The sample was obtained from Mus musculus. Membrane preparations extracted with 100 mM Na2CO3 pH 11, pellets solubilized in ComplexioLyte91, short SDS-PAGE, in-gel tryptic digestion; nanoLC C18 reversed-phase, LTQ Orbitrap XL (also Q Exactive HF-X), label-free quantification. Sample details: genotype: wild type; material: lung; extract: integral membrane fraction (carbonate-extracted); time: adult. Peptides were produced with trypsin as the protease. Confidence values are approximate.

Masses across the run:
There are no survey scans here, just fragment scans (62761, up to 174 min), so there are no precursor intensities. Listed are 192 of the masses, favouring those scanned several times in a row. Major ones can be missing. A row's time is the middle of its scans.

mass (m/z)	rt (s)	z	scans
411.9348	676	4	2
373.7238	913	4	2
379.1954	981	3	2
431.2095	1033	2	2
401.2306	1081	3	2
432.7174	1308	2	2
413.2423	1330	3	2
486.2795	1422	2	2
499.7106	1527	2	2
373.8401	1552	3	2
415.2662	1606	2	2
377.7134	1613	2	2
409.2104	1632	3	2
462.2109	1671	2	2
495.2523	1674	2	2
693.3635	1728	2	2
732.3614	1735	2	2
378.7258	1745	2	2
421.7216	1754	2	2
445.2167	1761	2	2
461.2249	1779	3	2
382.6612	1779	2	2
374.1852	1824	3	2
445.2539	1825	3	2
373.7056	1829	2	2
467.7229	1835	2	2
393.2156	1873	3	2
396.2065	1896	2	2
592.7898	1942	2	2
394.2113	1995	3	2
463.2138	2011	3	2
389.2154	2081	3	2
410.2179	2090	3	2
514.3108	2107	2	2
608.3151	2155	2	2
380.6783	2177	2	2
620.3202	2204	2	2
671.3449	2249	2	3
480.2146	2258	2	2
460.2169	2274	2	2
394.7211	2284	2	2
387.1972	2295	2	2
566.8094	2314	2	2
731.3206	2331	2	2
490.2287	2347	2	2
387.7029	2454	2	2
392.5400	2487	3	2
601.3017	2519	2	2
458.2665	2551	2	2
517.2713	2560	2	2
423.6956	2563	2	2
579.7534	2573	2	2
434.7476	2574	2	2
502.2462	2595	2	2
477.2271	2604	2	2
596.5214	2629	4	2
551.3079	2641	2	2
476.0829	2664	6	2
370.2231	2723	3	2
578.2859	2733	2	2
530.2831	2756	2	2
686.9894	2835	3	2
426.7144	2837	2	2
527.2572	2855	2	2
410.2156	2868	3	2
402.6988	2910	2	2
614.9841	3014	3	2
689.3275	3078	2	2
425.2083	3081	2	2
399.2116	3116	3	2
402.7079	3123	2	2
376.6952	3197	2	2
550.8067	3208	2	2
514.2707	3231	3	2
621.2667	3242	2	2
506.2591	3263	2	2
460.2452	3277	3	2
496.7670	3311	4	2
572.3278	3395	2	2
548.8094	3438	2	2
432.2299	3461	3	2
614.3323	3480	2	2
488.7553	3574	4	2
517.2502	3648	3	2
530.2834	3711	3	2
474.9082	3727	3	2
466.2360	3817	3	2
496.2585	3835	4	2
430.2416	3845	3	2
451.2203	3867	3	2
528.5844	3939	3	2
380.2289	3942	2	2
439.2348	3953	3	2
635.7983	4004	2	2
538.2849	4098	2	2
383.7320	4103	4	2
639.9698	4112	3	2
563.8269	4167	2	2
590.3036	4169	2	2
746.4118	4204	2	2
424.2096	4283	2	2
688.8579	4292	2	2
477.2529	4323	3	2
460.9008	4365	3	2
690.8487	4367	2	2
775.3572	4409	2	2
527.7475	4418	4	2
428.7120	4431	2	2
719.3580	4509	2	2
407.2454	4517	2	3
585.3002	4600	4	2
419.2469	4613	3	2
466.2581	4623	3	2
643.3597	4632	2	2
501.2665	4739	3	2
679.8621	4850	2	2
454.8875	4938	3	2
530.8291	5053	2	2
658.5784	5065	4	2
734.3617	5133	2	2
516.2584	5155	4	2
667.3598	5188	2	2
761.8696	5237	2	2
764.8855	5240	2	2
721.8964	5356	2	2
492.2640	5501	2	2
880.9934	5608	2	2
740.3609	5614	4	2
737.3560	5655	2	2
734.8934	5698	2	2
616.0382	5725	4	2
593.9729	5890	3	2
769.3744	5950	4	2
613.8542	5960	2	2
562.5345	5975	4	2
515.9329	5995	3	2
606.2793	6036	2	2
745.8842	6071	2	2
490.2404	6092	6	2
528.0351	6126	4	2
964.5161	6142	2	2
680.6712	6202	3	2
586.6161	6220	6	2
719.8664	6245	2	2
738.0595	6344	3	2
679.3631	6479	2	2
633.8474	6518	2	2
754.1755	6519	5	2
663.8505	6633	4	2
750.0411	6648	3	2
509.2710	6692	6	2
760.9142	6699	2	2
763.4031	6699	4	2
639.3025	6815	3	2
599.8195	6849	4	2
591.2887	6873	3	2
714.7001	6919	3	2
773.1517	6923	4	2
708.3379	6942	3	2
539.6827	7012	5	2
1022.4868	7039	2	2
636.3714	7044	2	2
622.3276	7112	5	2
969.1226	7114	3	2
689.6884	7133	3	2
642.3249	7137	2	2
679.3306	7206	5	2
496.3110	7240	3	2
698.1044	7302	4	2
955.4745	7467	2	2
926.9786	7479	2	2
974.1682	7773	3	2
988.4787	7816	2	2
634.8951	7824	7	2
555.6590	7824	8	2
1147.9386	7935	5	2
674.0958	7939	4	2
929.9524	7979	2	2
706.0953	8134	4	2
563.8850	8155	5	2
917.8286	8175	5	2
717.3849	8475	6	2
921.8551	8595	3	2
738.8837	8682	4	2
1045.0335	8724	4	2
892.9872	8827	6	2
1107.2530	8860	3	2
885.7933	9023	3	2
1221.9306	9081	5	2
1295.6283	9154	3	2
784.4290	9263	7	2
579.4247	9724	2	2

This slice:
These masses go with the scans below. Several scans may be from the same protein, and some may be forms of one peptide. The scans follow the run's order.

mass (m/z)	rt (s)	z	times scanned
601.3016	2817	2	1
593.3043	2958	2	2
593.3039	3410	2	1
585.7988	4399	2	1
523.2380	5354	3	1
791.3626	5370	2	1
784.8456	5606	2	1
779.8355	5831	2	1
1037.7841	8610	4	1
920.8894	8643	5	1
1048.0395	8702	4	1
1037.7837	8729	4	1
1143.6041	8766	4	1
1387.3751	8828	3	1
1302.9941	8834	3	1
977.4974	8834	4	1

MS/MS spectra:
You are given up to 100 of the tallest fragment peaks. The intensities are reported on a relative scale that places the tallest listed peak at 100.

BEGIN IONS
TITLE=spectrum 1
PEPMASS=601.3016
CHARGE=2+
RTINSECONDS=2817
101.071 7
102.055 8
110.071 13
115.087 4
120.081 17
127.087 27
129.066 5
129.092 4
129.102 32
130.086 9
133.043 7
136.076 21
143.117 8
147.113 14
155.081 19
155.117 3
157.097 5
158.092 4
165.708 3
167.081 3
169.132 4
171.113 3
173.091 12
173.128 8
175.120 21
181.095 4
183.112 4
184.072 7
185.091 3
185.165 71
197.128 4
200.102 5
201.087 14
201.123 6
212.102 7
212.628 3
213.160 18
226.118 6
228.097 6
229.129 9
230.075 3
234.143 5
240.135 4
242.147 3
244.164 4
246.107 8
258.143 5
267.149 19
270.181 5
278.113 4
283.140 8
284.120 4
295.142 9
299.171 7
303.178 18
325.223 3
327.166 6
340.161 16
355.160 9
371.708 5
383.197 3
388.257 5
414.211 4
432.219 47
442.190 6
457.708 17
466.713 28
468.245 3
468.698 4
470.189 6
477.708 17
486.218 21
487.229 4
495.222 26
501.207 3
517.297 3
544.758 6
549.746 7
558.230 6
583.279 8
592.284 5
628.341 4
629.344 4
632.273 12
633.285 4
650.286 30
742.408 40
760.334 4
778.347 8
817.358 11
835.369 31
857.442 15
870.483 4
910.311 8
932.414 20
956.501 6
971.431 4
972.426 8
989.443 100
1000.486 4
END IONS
Candidate sequences:
#1 LVGPGQW[Dioxidation]EGAR: 0.90
Marked peaks: 101.071 is Q immonium | 102.055 is E immonium | 127.087 is internal GP-CO | 129.066 is internal GA | 129.102 is internal VG-CO | 155.081 is internal GP | 157.097 is internal VG | 158.092 is y1-NH3 | 175.120 is y1 | 185.165 is a2 | 212.102 is internal GPG | 213.160 is b2 | 229.129 is y2-NH3 | 270.181 is b3 | 283.140 is internal PGQ | 303.178 is y3 | 340.161 is internal GPGQ | 414.211 is y4-H2O | 432.219 is y4 | 457.708 is y8-H2O^2 | 466.713 is y8^2 | 486.218 is y9-H2O^2 | 495.222 is y9^2 | 501.207 is internal PGQW[Dioxidation] | 544.758 is y10^2 | 632.273 is y5-H2O | 650.286 is y5 | 760.334 is y6-H2O | 778.347 is y6 | 817.358 is y7-H2O | 835.369 is y7 | 932.414 is y8 | 971.431 is y9-H2O | 989.443 is y9

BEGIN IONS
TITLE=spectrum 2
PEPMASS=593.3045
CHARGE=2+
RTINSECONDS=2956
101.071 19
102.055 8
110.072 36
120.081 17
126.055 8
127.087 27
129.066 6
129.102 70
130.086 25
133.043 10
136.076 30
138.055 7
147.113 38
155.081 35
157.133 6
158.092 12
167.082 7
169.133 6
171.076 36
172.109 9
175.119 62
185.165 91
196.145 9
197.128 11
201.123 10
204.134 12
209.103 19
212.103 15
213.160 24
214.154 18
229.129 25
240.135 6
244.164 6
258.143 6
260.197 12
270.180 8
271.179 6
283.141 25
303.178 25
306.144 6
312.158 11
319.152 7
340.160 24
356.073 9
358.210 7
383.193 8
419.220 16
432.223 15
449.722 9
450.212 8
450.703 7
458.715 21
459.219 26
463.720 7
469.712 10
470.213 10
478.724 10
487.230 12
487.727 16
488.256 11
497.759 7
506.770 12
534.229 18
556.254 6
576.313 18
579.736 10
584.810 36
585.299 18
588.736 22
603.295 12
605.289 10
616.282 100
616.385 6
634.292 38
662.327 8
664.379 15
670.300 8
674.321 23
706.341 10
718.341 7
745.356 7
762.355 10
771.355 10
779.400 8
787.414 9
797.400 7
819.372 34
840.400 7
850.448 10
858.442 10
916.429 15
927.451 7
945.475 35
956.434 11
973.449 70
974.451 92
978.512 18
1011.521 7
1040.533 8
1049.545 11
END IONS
Against scan 1, this peptide measures about 15.99 Da lighter. Shared peaks include that scan's b2, b3, y1, y3 and y4. Shifted by that mass, divided by the ion's charge: scan 1's y5 to 634.292, y6 to 762.355, y7 to 819.372, y8 to 916.429, y8^2 to 458.715.
Candidate sequences:
#1 LVGPGQW[Oxidation]EGAR: 0.90
Marked peaks: 101.071 is Q immonium | 102.055 is E immonium | 158.092 is y1-NH3 | 175.119 is y1 | 185.165 is a2 | 212.103 is internal GPG | 213.160 is b2 | 229.129 is y2-NH3 | 270.180 is b3 | 283.141 is internal PGQ | 303.178 is y3 | 340.160 is internal GPGQ | 432.223 is y4 | 450.212 is y8-NH3^2 | 458.715 is y8^2 | 487.230 is y9^2 | 616.282 is y5-H2O | 634.292 is y5 | 762.355 is y6 | 819.372 is y7 | 916.429 is y8 | 956.434 is y9-NH3 | 973.449 is y9

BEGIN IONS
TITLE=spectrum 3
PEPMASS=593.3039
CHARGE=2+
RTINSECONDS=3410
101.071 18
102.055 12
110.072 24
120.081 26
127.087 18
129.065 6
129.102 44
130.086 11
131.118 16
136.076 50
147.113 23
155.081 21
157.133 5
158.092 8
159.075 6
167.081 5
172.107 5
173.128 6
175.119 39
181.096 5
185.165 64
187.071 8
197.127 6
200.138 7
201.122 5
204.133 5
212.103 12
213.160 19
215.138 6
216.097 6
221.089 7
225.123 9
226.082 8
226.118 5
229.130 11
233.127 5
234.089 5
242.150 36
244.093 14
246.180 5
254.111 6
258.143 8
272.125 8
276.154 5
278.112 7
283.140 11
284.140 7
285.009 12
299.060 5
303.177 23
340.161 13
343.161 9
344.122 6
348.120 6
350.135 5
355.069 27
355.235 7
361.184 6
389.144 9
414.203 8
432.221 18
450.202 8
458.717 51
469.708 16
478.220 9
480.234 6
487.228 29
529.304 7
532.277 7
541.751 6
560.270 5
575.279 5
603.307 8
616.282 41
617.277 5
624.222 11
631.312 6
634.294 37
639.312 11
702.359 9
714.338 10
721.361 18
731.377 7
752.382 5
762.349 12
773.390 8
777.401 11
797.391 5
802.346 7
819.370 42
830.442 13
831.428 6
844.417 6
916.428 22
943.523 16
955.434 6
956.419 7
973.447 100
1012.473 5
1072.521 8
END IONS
The same precursor as scan 2, but 8 min later. Recurring here: scan 2's y4, y5, y6, y7, y8, y8^2, y9 and y9^2.
Candidate sequences:
#1 LVGPGQW[Oxidation]EGAR: 0.90
Marked peaks: 101.071 is Q immonium | 102.055 is E immonium | 127.087 is internal GP-CO | 129.065 is internal GA | 155.081 is internal GP | 158.092 is y1-NH3 | 159.075 is internal EG-CO | 175.119 is y1 | 185.165 is a2 | 187.071 is internal EG | 212.103 is internal GPG | 213.160 is b2 | 229.130 is y2-NH3 | 283.140 is internal PGQ | 303.177 is y3 | 340.161 is internal GPGQ | 389.144 is internal W[Oxidation]EG | 432.221 is y4 | 450.202 is y8-NH3^2 | 458.717 is y8^2 | 478.220 is y9-H2O^2 | 487.228 is y9^2 | 616.282 is y5-H2O | 634.294 is y5 | 762.349 is y6 | 802.346 is y7-NH3 | 819.370 is y7 | 916.428 is y8 | 955.434 is y9-H2O | 956.419 is y9-NH3 | 973.447 is y9 | 1072.521 is y10

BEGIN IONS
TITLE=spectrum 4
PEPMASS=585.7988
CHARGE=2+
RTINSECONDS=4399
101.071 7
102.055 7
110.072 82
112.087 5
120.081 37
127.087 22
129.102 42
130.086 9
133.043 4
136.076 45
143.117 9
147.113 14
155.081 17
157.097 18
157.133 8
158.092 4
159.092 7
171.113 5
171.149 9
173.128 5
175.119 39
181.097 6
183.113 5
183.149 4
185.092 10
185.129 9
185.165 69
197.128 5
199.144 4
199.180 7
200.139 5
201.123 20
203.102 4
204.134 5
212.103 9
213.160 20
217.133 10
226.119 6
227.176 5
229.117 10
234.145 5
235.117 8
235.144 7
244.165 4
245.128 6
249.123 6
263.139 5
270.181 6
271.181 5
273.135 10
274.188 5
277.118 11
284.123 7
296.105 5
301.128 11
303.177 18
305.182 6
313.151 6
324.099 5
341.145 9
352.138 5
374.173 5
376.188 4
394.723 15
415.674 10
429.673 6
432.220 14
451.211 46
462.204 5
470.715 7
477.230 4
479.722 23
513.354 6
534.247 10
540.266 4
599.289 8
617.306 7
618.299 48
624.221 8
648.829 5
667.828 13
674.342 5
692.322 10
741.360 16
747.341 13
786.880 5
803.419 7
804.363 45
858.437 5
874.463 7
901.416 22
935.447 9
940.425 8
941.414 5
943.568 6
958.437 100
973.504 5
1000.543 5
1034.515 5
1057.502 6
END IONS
Against scan 3, the neutral mass is about 15.01 Da lighter. Shared peaks include scan 3's b2, y1, y3 and y4. Moved by the same mass, divided by the ion's charge: scan 3's y6 to 747.341, y7 to 804.363, y8 to 901.416, y8^2 to 451.211, y9 to 958.437.
Candidate sequences:
#1 LVGPGQ[Deamidated]WEGAR: 0.99
Marked peaks: 102.055 is E immonium | 112.087 is R-NH3 immonium | 158.092 is y1-NH3 | 159.092 is W immonium | 175.119 is y1 | 185.165 is a2 | 212.103 is internal GPG | 213.160 is b2 | 270.181 is b3 | 284.123 is internal PGQ[Deamidated] | 303.177 is y3 | 341.145 is internal GPGQ[Deamidated] | 374.173 is y6^2 | 432.220 is y4 | 451.211 is y8^2 | 470.715 is y9-H2O^2 | 479.722 is y9^2 | 618.299 is y5 | 747.341 is y6 | 804.363 is y7 | 901.416 is y8 | 940.425 is y9-H2O | 941.414 is y9-NH3 | 958.437 is y9 | 1057.502 is y10

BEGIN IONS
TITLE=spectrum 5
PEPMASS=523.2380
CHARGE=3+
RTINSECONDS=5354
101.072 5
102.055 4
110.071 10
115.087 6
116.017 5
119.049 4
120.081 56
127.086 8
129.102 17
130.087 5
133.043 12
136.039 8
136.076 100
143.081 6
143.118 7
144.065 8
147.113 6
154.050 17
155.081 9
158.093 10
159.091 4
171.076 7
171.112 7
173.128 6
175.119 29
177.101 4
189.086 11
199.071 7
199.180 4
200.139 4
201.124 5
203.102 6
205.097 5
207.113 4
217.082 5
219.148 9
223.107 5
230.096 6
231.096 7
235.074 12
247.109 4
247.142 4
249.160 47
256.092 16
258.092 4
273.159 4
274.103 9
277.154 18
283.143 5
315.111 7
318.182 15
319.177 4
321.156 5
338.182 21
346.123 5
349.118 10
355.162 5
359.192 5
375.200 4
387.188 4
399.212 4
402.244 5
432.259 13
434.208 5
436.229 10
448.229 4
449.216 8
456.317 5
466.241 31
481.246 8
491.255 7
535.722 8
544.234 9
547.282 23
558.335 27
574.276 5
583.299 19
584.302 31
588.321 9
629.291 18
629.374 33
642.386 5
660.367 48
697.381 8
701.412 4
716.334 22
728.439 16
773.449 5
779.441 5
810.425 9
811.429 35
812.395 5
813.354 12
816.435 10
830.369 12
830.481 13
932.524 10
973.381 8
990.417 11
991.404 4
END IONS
Candidate sequences:
#1 LYFGPC[Carbamidomethyl]NSYQYR: 0.99
Marked peaks: 101.072 is Q immonium | 120.081 is F immonium | 133.043 is C(cam) immonium | 136.076 is Y immonium | 158.093 is y1-NH3 | 175.119 is y1 | 249.160 is a2 | 277.154 is b2 | 315.111 is internal GPC[Carbamidomethyl] | 321.156 is y2-NH3 | 338.182 is y2 | 448.229 is y3-H2O | 449.216 is y3-NH3 | 466.241 is y3 | 481.246 is b4 | 535.722 is y8-NH3^2 | 544.234 is y8^2 | 716.334 is y5 | 813.354 is y6-NH3 | 973.381 is y7-NH3 | 990.417 is y7
Likely also present: LGFVAGVINR, charge 2, m/z 523.31; its peaks: 171.112 is b2 | 318.182 is b3 | 402.244 is y3 | 558.335 is y5 | 629.374 is y6 | 728.439 is y7

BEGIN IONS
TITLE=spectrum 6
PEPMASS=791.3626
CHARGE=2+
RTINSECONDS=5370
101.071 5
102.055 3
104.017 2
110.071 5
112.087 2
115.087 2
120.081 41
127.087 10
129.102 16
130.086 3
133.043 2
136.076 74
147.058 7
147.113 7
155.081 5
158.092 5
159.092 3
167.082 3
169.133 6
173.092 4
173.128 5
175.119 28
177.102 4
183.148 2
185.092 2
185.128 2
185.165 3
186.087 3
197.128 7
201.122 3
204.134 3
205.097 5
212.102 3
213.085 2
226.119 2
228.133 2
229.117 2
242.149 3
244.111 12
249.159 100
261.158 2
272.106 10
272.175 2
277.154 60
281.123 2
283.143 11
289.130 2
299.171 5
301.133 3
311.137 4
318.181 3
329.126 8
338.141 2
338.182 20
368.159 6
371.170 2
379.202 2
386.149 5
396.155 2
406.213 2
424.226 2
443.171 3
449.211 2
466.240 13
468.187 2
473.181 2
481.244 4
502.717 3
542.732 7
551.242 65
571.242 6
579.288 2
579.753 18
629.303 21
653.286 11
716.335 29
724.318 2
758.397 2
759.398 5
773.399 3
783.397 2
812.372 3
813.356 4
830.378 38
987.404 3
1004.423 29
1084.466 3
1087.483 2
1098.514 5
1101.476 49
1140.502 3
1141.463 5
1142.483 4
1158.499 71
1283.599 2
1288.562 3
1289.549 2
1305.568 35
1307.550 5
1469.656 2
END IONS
Relative to scan 5, the neutral mass is about 14.02 Da heavier. Shared peaks include scan 5's b2, b4, y1, y2, y3 and y5. Moved by the same mass, divided by the ion's charge: scan 5's y7 to 1004.423, y8^2 to 551.242.
Candidate sequences:
#1 LYFGPC[Propionamide]NSYQYR: 0.90
Marked peaks: 101.071 is Q immonium | 112.087 is R-NH3 immonium | 120.081 is F immonium | 127.087 is internal GP-CO | 136.076 is Y immonium | 155.081 is internal GP | 158.092 is y1-NH3 | 175.119 is y1 | 177.102 is internal FG-CO | 205.097 is internal FG | 244.111 is internal PC[Propionamide]-CO | 249.159 is a2 | 272.106 is internal PC[Propionamide] | 277.154 is b2 | 283.143 is internal YF-CO | 311.137 is internal YF | 329.126 is internal GPC[Propionamide] | 338.182 is y2 | 368.159 is internal YFG | 386.149 is internal PC[Propionamide]N | 406.213 is b3-H2O | 424.226 is b3 | 443.171 is internal GPC[Propionamide]N | 449.211 is y3-NH3 | 466.240 is y3 | 473.181 is internal PC[Propionamide]NS | 481.244 is b4 | 502.717 is y7^2 | 542.732 is y8-NH3^2 | 551.242 is y8^2 | 571.242 is y9-NH3^2 | 579.753 is y9^2 | 629.303 is y4 | 653.286 is y10^2 | 716.335 is y5 | 812.372 is y6-H2O | 813.356 is y6-NH3 | 830.378 is y6 | 987.404 is y7-NH3 | 1004.423 is y7 | 1101.476 is y8 | 1141.463 is y9-NH3 | 1158.499 is y9 | 1305.568 is y10

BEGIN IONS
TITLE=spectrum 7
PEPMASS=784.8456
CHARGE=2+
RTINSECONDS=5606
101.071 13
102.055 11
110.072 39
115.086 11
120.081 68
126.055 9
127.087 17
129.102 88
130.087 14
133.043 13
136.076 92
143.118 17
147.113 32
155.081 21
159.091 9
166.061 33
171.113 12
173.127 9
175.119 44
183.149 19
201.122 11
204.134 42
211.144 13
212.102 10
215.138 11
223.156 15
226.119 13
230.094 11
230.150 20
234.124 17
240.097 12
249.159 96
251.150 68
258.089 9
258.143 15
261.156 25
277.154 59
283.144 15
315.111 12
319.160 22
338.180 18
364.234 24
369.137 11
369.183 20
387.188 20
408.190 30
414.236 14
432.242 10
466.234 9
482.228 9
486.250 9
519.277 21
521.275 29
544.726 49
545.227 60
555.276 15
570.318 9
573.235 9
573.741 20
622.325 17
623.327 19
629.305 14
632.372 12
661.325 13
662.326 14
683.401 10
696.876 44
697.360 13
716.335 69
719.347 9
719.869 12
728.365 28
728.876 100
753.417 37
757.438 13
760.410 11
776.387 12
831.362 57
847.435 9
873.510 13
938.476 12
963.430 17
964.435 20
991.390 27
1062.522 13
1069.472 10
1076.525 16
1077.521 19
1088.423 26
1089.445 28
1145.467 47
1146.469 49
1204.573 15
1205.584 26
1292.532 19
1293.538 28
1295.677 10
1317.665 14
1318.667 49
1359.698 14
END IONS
Compared with scan 5, the neutral mass is about 0.98 Da heavier. The peaks in common include that scan's b2, y1, y2, y3 and y5. Moved by the same mass, divided by the ion's charge: scan 5's y7 to 991.390, y8^2 to 544.726.
Candidate sequences:
#1 LYFGPC[Carbamidomethyl]N[Deamidated]SYQYR: 0.99
Marked peaks: 101.071 is Q immonium | 120.081 is F immonium | 133.043 is C(cam) immonium | 136.076 is Y immonium | 175.119 is y1 | 249.159 is a2 | 277.154 is b2 | 315.111 is internal GPC[Carbamidomethyl] | 338.180 is y2 | 466.234 is y3 | 544.726 is y8^2 | 545.227 is y8^2+i | 573.235 is y9^2 | 629.305 is y4 | 716.335 is y5 | 831.362 is y6 | 991.390 is y7 | 1145.467 is y9 | 1146.469 is y9+i | 1292.532 is y10 | 1293.538 is y10+i

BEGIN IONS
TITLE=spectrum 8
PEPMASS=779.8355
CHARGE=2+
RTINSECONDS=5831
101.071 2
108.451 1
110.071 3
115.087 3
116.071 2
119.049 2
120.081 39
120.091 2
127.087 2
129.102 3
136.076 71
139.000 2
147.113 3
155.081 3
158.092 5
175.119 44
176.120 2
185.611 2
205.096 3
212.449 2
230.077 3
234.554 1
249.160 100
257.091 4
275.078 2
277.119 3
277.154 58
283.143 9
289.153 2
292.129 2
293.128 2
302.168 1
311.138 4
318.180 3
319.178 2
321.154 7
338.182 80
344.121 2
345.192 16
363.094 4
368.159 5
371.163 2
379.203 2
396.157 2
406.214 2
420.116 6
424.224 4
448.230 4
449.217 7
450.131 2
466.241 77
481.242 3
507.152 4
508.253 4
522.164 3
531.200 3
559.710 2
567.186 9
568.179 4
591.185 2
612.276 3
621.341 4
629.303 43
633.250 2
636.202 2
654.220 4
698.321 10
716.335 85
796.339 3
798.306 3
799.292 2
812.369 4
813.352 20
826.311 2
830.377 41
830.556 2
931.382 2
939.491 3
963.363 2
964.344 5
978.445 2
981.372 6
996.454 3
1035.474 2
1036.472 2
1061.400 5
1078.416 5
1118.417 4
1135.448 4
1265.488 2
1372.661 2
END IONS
Relative to scan 5, the neutral mass is about 9.04 Da lighter. The peaks in common include that scan's b2, b4, y1, y2, y3 and y5. Shifted by that mass: that scan's y7 to 981.372.
Candidate sequences:
#1 LYFGPC[Trioxidation]NSYQYR: 0.90
Marked peaks: 101.071 is Q immonium | 120.081 is F immonium | 127.087 is internal GP-CO | 136.076 is Y immonium | 155.081 is internal GP | 158.092 is y1-NH3 | 175.119 is y1 | 176.120 is y1+i | 205.096 is internal FG | 249.160 is a2 | 277.154 is b2 | 283.143 is internal YF-CO | 292.129 is internal YQ | 311.138 is internal YF | 321.154 is y2-NH3 | 338.182 is y2 | 363.094 is internal PC[Trioxidation]N | 368.159 is internal YFG | 406.214 is b3-H2O | 420.116 is internal GPC[Trioxidation]N | 424.224 is b3 | 448.230 is y3-H2O | 449.217 is y3-NH3 | 450.131 is internal PC[Trioxidation]NS | 466.241 is y3 | 481.242 is b4 | 531.200 is y8-NH3^2 | 559.710 is y9-NH3^2 | 612.276 is y4-NH3 | 629.303 is y4 | 633.250 is y10-NH3^2 | 698.321 is y5-H2O | 716.335 is y5 | 812.369 is y6-H2O | 813.352 is y6-NH3 | 826.311 is b7-NH3 | 830.377 is y6 | 963.363 is y7-H2O | 964.344 is y7-NH3 | 981.372 is y7 | 1061.400 is y8-NH3 | 1078.416 is y8 | 1118.417 is y9-NH3 | 1135.448 is y9 | 1265.488 is y10-NH3

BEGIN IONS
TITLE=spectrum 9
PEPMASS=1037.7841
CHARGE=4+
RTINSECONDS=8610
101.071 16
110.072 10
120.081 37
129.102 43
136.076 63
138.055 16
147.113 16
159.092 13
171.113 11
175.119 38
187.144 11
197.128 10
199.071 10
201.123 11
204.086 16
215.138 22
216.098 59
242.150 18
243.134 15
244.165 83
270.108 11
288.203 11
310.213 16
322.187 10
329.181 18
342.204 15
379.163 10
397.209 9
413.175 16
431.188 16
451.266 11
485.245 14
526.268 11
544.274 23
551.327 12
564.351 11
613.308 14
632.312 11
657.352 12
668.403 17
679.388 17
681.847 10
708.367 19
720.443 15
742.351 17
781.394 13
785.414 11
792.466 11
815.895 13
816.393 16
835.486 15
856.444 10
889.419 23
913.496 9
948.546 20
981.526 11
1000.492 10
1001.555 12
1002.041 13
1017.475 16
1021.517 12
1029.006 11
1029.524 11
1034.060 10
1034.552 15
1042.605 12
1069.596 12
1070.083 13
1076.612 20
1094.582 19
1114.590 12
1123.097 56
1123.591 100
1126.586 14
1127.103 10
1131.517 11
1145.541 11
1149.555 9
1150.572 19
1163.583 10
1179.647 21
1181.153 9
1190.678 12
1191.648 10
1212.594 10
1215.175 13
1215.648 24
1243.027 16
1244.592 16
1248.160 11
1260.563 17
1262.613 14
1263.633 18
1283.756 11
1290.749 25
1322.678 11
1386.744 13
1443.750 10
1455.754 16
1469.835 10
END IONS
Candidate sequences:
#1 SQSQILQTNYVDYLDELALEIGAKP[Oxidation]DFVSLFFKDPK: 0.35
Marked peaks: 101.071 is Q immonium | 120.081 is F immonium | 129.102 is y1-H2O | 136.076 is Y immonium | 147.113 is y1 | 199.071 is b2-NH3 | 216.098 is b2 | 242.150 is internal IGA | 244.165 is y2 | 329.181 is internal SQI | 379.163 is internal TNY | 413.175 is b4-H2O | 431.188 is b4 | 526.268 is b5-H2O | 544.274 is b5 | 657.352 is b6 | 785.414 is b7 | 856.444 is y15^2 | 981.526 is y8 | 1000.492 is b9 | 1034.060 is y18^2 | 1034.552 is y18^2+i | 1069.596 is y19^2 | 1145.541 is b10-H2O | 1163.583 is b10 | 1248.160 is y22^2 | 1443.750 is y25^2 | 1455.754 is y12

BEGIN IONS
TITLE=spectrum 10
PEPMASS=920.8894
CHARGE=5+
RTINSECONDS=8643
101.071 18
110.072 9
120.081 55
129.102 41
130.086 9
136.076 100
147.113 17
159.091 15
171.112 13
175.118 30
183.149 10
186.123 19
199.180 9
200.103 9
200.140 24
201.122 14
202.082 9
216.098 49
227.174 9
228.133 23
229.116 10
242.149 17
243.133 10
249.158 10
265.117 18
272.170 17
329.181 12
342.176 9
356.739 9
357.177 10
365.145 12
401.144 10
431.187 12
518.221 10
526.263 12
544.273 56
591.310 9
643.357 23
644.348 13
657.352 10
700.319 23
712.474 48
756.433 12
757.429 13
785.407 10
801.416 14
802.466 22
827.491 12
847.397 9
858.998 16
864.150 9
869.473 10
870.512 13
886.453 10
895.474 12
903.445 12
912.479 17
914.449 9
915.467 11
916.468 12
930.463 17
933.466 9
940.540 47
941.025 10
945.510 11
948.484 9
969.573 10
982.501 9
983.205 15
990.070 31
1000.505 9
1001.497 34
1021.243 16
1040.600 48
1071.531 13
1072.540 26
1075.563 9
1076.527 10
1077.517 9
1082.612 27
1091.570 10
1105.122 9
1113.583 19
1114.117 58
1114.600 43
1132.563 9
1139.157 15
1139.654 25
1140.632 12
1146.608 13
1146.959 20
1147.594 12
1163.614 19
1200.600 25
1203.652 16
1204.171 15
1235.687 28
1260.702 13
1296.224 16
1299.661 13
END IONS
Candidate sequences:
#1 SQSQILQTNYVDYLDELALEIGAKPDFVSLFFKDPK[Carbamidomethyl]LAVK: 0.35
Marked peaks: 101.071 is Q immonium | 120.081 is F immonium | 129.102 is y1-H2O | 130.086 is y1-NH3 | 136.076 is Y immonium | 147.113 is y1 | 216.098 is b2 | 242.149 is internal IGA | 329.181 is internal SQI | 356.739 is y6^2 | 431.187 is b4 | 526.263 is b5-H2O | 544.273 is b5 | 657.352 is b6 | 712.474 is y6 | 785.407 is b7 | 827.491 is y7 | 864.150 is y23^3 | 886.453 is b8 | 982.501 is b9-H2O | 983.205 is y26^3 | 1000.505 is b9 | 1082.612 is y19^2 | 1113.583 is y29^3 | 1139.157 is y20^2 | 1139.654 is y20^2+i | 1146.608 is y30^3 | 1203.652 is y21^2

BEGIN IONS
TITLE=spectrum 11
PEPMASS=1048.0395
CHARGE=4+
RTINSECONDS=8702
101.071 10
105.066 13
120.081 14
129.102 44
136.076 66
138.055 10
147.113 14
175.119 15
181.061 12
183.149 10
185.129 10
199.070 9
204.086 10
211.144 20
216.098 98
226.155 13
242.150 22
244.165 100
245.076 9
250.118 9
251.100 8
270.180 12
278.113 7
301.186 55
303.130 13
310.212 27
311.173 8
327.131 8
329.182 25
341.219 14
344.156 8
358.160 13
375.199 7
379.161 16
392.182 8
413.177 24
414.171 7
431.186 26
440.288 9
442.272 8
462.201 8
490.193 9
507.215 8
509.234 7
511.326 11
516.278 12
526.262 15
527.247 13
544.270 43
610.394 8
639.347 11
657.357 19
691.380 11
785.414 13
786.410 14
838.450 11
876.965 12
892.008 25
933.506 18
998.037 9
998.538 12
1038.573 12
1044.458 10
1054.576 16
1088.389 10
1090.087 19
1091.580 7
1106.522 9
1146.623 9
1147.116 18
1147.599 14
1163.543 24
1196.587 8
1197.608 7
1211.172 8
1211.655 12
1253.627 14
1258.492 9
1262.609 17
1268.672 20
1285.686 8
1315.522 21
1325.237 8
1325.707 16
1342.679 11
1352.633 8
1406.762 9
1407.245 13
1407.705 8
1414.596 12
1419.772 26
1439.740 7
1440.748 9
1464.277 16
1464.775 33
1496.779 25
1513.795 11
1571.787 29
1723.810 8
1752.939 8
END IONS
Candidate sequences:
#1 SQSQILQTNYVDYLDELALEIGAKPDFVSLFFK[Carbamidomethyl]DPK: 0.55
#2 SQSQILQTNYVDYLDELALEIGAKPDFVSLFFKD[Carbamidomethyl]PK: 0.20
The site of the modification is ambiguous.
Marked peaks (first sequence): 101.071 is Q immonium | 120.081 is F immonium | 129.102 is y1-H2O | 136.076 is Y immonium | 147.113 is y1 | 185.129 is internal LA | 199.070 is b2-NH3 | 216.098 is b2 | 226.155 is y2-H2O | 242.150 is internal QI | 244.165 is y2 | 245.076 is internal DE | 250.118 is internal NY-CO | 278.113 is internal NY | 303.130 is b3 | 311.173 is internal SQI-H2O | 329.182 is internal SQI | 344.156 is internal QSQ | 358.160 is internal LDE | 379.161 is internal TNY | 392.182 is internal DYL | 413.177 is b4-H2O | 431.186 is b4 | 516.278 is a5 | 526.262 is b5-H2O | 527.247 is b5-NH3 | 544.270 is b5 | 639.347 is b6-H2O | 657.357 is b6 | 691.380 is y5 | 785.414 is b7 | 838.450 is y6 | 876.965 is y15^2 | 933.506 is y16^2 | 998.037 is y17^2 | 998.538 is y17^2+i | 1038.573 is y8 | 1054.576 is y18^2 | 1090.087 is y19^2 | 1146.623 is y20^2 | 1147.116 is y20^2+i | 1211.172 is y21^2 | 1268.672 is y22^2 | 1325.237 is y23^2 | 1406.762 is y24^2 | 1464.277 is y25^2 | 1464.775 is y25^2+i | 1496.779 is y12 | 1513.795 is y26^2 | 1752.939 is y15

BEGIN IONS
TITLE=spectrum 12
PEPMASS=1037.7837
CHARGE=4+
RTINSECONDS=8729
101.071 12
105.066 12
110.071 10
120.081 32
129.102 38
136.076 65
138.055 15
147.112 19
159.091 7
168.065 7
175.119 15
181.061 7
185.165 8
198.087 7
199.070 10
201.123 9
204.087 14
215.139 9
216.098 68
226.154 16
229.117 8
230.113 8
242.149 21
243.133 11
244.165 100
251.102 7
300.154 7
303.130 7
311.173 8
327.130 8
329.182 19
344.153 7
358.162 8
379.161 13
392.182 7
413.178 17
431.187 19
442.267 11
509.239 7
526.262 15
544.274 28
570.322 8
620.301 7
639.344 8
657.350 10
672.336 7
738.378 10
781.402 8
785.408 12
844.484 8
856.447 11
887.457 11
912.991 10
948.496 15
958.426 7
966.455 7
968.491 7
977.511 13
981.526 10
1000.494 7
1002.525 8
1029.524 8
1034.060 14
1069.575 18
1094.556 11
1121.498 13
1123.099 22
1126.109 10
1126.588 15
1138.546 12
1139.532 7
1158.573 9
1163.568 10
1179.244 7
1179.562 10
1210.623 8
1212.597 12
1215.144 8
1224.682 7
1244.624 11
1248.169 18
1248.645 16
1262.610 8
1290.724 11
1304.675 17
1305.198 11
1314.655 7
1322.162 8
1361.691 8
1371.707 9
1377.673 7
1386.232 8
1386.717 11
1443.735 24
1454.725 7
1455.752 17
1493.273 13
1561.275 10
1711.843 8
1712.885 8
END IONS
Candidate sequences:
#1 SQSQILQTNYVDYLDELALEIGAKP[Oxidation]DFVSLFFKDPK: 0.70
Marked peaks: 101.071 is Q immonium | 120.081 is F immonium | 129.102 is y1-H2O | 136.076 is Y immonium | 147.112 is y1 | 198.087 is b2-H2O | 199.070 is b2-NH3 | 201.123 is internal SL | 215.139 is internal EL-CO | 216.098 is b2 | 226.154 is y2-H2O | 229.117 is internal LD | 230.113 is internal QT | 242.149 is internal QI | 243.133 is internal EL | 244.165 is y2 | 300.154 is internal EIG | 303.130 is b3 | 329.182 is internal SQI | 344.153 is internal QSQ | 358.162 is internal LDE | 379.161 is internal TNY | 392.182 is internal DYL | 413.178 is b4-H2O | 431.187 is b4 | 442.267 is internal SQIL | 526.262 is b5-H2O | 544.274 is b5 | 639.344 is b6-H2O | 657.350 is b6 | 785.408 is b7 | 856.447 is y15^2 | 912.991 is y16^2 | 977.511 is y17^2 | 981.526 is y8 | 1000.494 is b9 | 1034.060 is y18^2 | 1069.575 is y19^2 | 1126.109 is y20^2 | 1163.568 is b10 | 1244.624 is b11-H2O | 1248.169 is y22^2 | 1304.675 is y23^2 | 1377.673 is b12 | 1386.232 is y24^2 | 1443.735 is y25^2 | 1455.752 is y12 | 1493.273 is y26^2

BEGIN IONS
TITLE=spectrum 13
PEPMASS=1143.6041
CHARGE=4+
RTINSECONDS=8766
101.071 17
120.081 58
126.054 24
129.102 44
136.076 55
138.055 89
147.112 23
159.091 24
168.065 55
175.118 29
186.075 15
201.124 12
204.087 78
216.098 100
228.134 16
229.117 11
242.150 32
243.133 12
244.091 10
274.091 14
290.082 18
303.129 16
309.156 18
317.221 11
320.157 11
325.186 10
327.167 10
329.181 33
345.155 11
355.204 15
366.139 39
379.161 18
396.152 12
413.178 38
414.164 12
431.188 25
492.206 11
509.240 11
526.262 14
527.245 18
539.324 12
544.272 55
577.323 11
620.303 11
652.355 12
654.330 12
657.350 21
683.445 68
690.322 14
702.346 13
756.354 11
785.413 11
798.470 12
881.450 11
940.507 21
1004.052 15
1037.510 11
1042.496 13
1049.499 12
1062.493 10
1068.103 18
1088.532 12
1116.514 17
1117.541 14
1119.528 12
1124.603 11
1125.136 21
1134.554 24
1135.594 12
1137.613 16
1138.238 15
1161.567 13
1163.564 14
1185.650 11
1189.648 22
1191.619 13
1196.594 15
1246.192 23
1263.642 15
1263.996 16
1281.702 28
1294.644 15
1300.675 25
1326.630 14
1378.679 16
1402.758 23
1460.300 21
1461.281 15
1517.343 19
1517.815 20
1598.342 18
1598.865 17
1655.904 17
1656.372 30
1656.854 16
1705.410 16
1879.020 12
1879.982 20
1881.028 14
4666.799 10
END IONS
Candidate sequences:
#1 SQSQILQTNYVDYLDELALEIGAKPDFVSLFFKDPK[Formyl]LAVK: 0.40
Marked peaks: 101.071 is Q immonium | 120.081 is F immonium | 129.102 is y1-H2O | 136.076 is Y immonium | 147.112 is y1 | 216.098 is b2 | 242.150 is internal IGA | 303.129 is b3 | 317.221 is y3 | 329.181 is internal SQI | 379.161 is internal TNY | 413.178 is b4-H2O | 414.164 is b4-NH3 | 431.188 is b4 | 492.206 is internal NYVD | 526.262 is b5-H2O | 527.245 is b5-NH3 | 544.272 is b5 | 657.350 is b6 | 683.445 is y6 | 785.413 is b7 | 798.470 is y7 | 1068.103 is y19^2 | 1163.564 is b10 | 1879.020 is y16

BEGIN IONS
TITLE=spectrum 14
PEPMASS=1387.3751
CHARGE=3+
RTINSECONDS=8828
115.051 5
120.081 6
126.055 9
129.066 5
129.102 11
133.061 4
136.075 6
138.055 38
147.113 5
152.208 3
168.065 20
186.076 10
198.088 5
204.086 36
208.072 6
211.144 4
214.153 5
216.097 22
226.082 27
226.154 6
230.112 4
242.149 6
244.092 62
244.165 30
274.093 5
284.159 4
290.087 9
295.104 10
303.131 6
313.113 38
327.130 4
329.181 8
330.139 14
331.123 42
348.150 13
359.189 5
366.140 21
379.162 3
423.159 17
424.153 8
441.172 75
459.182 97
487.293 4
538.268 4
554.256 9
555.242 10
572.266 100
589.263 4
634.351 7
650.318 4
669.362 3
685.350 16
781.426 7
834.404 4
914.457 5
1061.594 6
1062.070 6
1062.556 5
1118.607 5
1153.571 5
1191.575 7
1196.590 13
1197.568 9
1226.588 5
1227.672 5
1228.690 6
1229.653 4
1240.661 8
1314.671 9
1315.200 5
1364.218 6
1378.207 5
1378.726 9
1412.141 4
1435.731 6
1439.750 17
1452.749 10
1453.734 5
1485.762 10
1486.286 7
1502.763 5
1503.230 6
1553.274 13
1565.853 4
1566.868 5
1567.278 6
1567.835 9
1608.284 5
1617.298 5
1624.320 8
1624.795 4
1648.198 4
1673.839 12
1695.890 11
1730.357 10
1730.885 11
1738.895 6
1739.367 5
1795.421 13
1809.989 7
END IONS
Candidate sequences:
#1 [Formyl]-SQSQILQTNYVDYLDELALEIGAKPDFVSLFFKDPK: 0.90
Marked peaks: 120.081 is F immonium | 129.066 is internal GA | 129.102 is y1-H2O | 136.075 is Y immonium | 147.113 is y1 | 214.153 is internal QI-CO | 216.097 is a2 | 226.082 is b2-H2O | 226.154 is y2-H2O | 230.112 is internal QT | 242.149 is internal QI | 244.092 is b2 | 244.165 is y2 | 303.131 is a3 | 313.113 is b3-H2O | 329.181 is internal SQI | 331.123 is b3 | 359.189 is y3 | 379.162 is internal TNY | 441.172 is b4-H2O | 459.182 is b4 | 487.293 is y4 | 538.268 is internal FFKD | 554.256 is b5-H2O | 555.242 is b5-NH3 | 572.266 is b5 | 634.351 is y5 | 685.350 is b6 | 781.426 is y6 | 914.457 is b8 | 1061.594 is y19^2 | 1191.575 is b10 | 1227.672 is y10 | 1378.207 is y24^2 | 1435.731 is y25^2 | 1439.750 is y12 | 1567.835 is y13 | 1624.795 is b29-H2O^2 | 1695.890 is y15

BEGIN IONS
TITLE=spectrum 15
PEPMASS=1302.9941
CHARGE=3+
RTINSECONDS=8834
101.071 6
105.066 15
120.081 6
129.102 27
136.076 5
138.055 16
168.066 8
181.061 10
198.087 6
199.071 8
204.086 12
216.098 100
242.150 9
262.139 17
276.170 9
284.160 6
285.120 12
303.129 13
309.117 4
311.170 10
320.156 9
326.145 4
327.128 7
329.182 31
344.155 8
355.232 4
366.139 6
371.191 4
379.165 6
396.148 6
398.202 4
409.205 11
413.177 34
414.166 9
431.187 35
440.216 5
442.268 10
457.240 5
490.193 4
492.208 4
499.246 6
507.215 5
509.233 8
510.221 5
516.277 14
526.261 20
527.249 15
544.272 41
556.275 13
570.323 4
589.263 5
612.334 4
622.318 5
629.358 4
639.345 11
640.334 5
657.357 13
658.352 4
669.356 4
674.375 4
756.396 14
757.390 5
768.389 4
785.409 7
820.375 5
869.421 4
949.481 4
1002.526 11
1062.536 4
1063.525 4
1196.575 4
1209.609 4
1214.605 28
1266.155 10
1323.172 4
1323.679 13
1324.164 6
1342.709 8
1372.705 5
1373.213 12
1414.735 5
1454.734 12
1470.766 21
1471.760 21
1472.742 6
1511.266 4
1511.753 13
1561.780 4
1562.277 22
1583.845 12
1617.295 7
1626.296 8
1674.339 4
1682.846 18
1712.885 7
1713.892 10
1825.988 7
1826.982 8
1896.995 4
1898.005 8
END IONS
Candidate sequences:
#1 SQSQILQTNYVDYLDELALEIGAKPDFVSLFFKD: 0.99
Marked peaks: 101.071 is Q immonium | 120.081 is F immonium | 136.076 is Y immonium | 198.087 is b2-H2O | 199.071 is b2-NH3 | 216.098 is b2 | 242.150 is internal QI | 262.139 is y2 | 276.170 is internal FK | 285.120 is b3-H2O | 303.129 is b3 | 311.170 is internal SQI-H2O | 326.145 is internal QSQ-H2O | 329.182 is internal SQI | 344.155 is internal QSQ | 355.232 is internal QIL | 371.191 is internal EIGA | 409.205 is y3 | 413.177 is b4-H2O | 414.166 is b4-NH3 | 431.187 is b4 | 442.268 is internal SQIL | 457.240 is internal QSQI | 492.208 is internal NYVD | 516.277 is a5 | 526.261 is b5-H2O | 527.249 is b5-NH3 | 544.272 is b5 | 556.275 is y4 | 629.358 is a6 | 639.345 is b6-H2O | 640.334 is b6-NH3 | 657.357 is b6 | 669.356 is y5 | 756.396 is y6 | 768.389 is b7-NH3 | 785.409 is b7 | 1002.526 is y8 | 1214.605 is y10 | 1323.172 is y23^2 | 1323.679 is y23^2+i | 1342.709 is y11 | 1372.705 is y24^2 | 1373.213 is y24^2+i | 1470.766 is y13 | 1471.760 is y13+i | 1511.266 is y26^2 | 1561.780 is y27^2 | 1583.845 is y14 | 1617.295 is y28-NH3^2 | 1712.885 is y15 | 1713.892 is y15+i | 1825.988 is y16 | 1826.982 is y16+i | 1896.995 is y17 | 1898.005 is y17+i

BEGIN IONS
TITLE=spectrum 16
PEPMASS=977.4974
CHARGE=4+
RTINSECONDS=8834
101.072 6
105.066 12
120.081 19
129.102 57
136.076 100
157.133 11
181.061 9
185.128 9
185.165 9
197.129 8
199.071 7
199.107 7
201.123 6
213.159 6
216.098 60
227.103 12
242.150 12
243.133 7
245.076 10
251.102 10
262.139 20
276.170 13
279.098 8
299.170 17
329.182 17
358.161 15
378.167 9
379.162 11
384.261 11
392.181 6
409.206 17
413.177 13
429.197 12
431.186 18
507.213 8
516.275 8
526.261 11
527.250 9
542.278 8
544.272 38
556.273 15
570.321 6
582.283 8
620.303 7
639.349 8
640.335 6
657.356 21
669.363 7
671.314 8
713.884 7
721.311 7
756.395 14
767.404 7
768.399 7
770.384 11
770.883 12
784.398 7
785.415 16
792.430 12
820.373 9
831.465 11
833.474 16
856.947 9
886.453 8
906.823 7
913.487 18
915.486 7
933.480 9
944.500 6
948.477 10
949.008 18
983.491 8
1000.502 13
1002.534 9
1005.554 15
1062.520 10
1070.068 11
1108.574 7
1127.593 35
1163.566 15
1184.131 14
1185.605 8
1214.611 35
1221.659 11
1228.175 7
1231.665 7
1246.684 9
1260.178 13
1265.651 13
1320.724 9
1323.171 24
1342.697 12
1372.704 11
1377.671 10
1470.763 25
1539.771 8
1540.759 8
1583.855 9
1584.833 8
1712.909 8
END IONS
The same neutral mass as scan 15, at another charge and at about the same time. Recurring here: that scan's y8, y10, y11, y13, y14, y15, y23^2 and y24^2.
Candidate sequences:
#1 SQSQILQTNYVDYLDELALEIGAKPDFVSLFFKD: 0.99
Marked peaks: 101.072 is Q immonium | 120.081 is F immonium | 136.076 is Y immonium | 157.133 is internal LA-CO | 185.128 is internal LA | 199.071 is b2-NH3 | 201.123 is internal SL | 216.098 is b2 | 242.150 is internal QI | 243.133 is internal EL | 245.076 is internal DE | 251.102 is internal DY-CO | 262.139 is y2 | 276.170 is internal FK | 279.098 is internal DY | 329.182 is internal SQI | 358.161 is internal LDE | 378.167 is internal YVD | 379.162 is internal TNY | 392.181 is y3-NH3 | 409.206 is y3 | 413.177 is b4-H2O | 429.197 is internal DELA | 431.186 is b4 | 516.275 is a5 | 526.261 is b5-H2O | 527.250 is b5-NH3 | 544.272 is b5 | 556.273 is y4 | 639.349 is b6-H2O | 640.335 is b6-NH3 | 657.356 is b6 | 669.363 is y5 | 756.395 is y6 | 767.404 is b7-H2O | 768.399 is b7-NH3 | 785.415 is b7 | 792.430 is y14^2 | 856.947 is y15^2 | 886.453 is b8 | 913.487 is y16^2 | 915.486 is y24^3 | 949.008 is y17^2 | 983.491 is b9-NH3 | 1000.502 is b9 | 1002.534 is y8 | 1005.554 is y18^2 | 1070.068 is y19^2 | 1127.593 is y20^2 | 1163.566 is b10 | 1184.131 is y21^2 | 1214.611 is y10 | 1265.651 is y22^2 | 1323.171 is y23^2 | 1342.697 is y11 | 1372.704 is y24^2 | 1377.671 is b12 | 1470.763 is y13 | 1583.855 is y14 | 1712.909 is y15

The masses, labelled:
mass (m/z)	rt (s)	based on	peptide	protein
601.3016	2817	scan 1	LVGPGQW[Dioxidation]EGAR	Fmo2
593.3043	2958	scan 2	LVGPGQW[Oxidation]EGAR	Fmo2
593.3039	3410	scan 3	LVGPGQW[Oxidation]EGAR	Fmo2
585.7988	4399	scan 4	LVGPGQ[Deamidated]WEGAR	Fmo2
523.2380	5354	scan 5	LYFGPC[Carbamidomethyl]NSYQYR	Fmo2
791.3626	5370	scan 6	LYFGPC[Propionamide]NSYQYR	Fmo2
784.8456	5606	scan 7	LYFGPC[Carbamidomethyl]N[Deamidated]SYQYR	Fmo2
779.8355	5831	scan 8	LYFGPC[Trioxidation]NSYQYR	Fmo2
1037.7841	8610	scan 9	SQSQILQTNYVDYLDELALEIGAKP[Oxidation]DFVSLFFKDPK (only a guess)	Fmo2, if the peptide is right
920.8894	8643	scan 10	SQSQILQTNYVDYLDELALEIGAKPDFVSLFFKDPK[Carbamidomethyl]LAVK (only a guess)	Fmo2, if the peptide is right
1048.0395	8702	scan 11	SQSQILQTNYVDYLDELALEIGAKPDFVSLFFK[Carbamidomethyl]DPK (uncertain)	Fmo2, if the peptide is right
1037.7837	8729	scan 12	SQSQILQTNYVDYLDELALEIGAKP[Oxidation]DFVSLFFKDPK (uncertain)	Fmo2, if the peptide is right
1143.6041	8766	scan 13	SQSQILQTNYVDYLDELALEIGAKPDFVSLFFKDPK[Formyl]LAVK (only a guess)	Fmo2, if the peptide is right
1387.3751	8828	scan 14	[Formyl]-SQSQILQTNYVDYLDELALEIGAKPDFVSLFFKDPK	Fmo2
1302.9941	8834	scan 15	SQSQILQTNYVDYLDELALEIGAKPDFVSLFFKD	Fmo2
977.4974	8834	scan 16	SQSQILQTNYVDYLDELALEIGAKPDFVSLFFKD	Fmo2

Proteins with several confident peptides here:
- Scans 1, 2, 3, 4, 5, 6, 7, 8, 14, 15 and 16: 4 peptides of Dimethylaniline monooxygenase [N-oxide-forming] 2 (Fmo2, Q8K2I3). These scans cover residues 423-458 and 463-485 of its 535 residues. Scans 9, 10, 11, 12 and 13 may belong here too.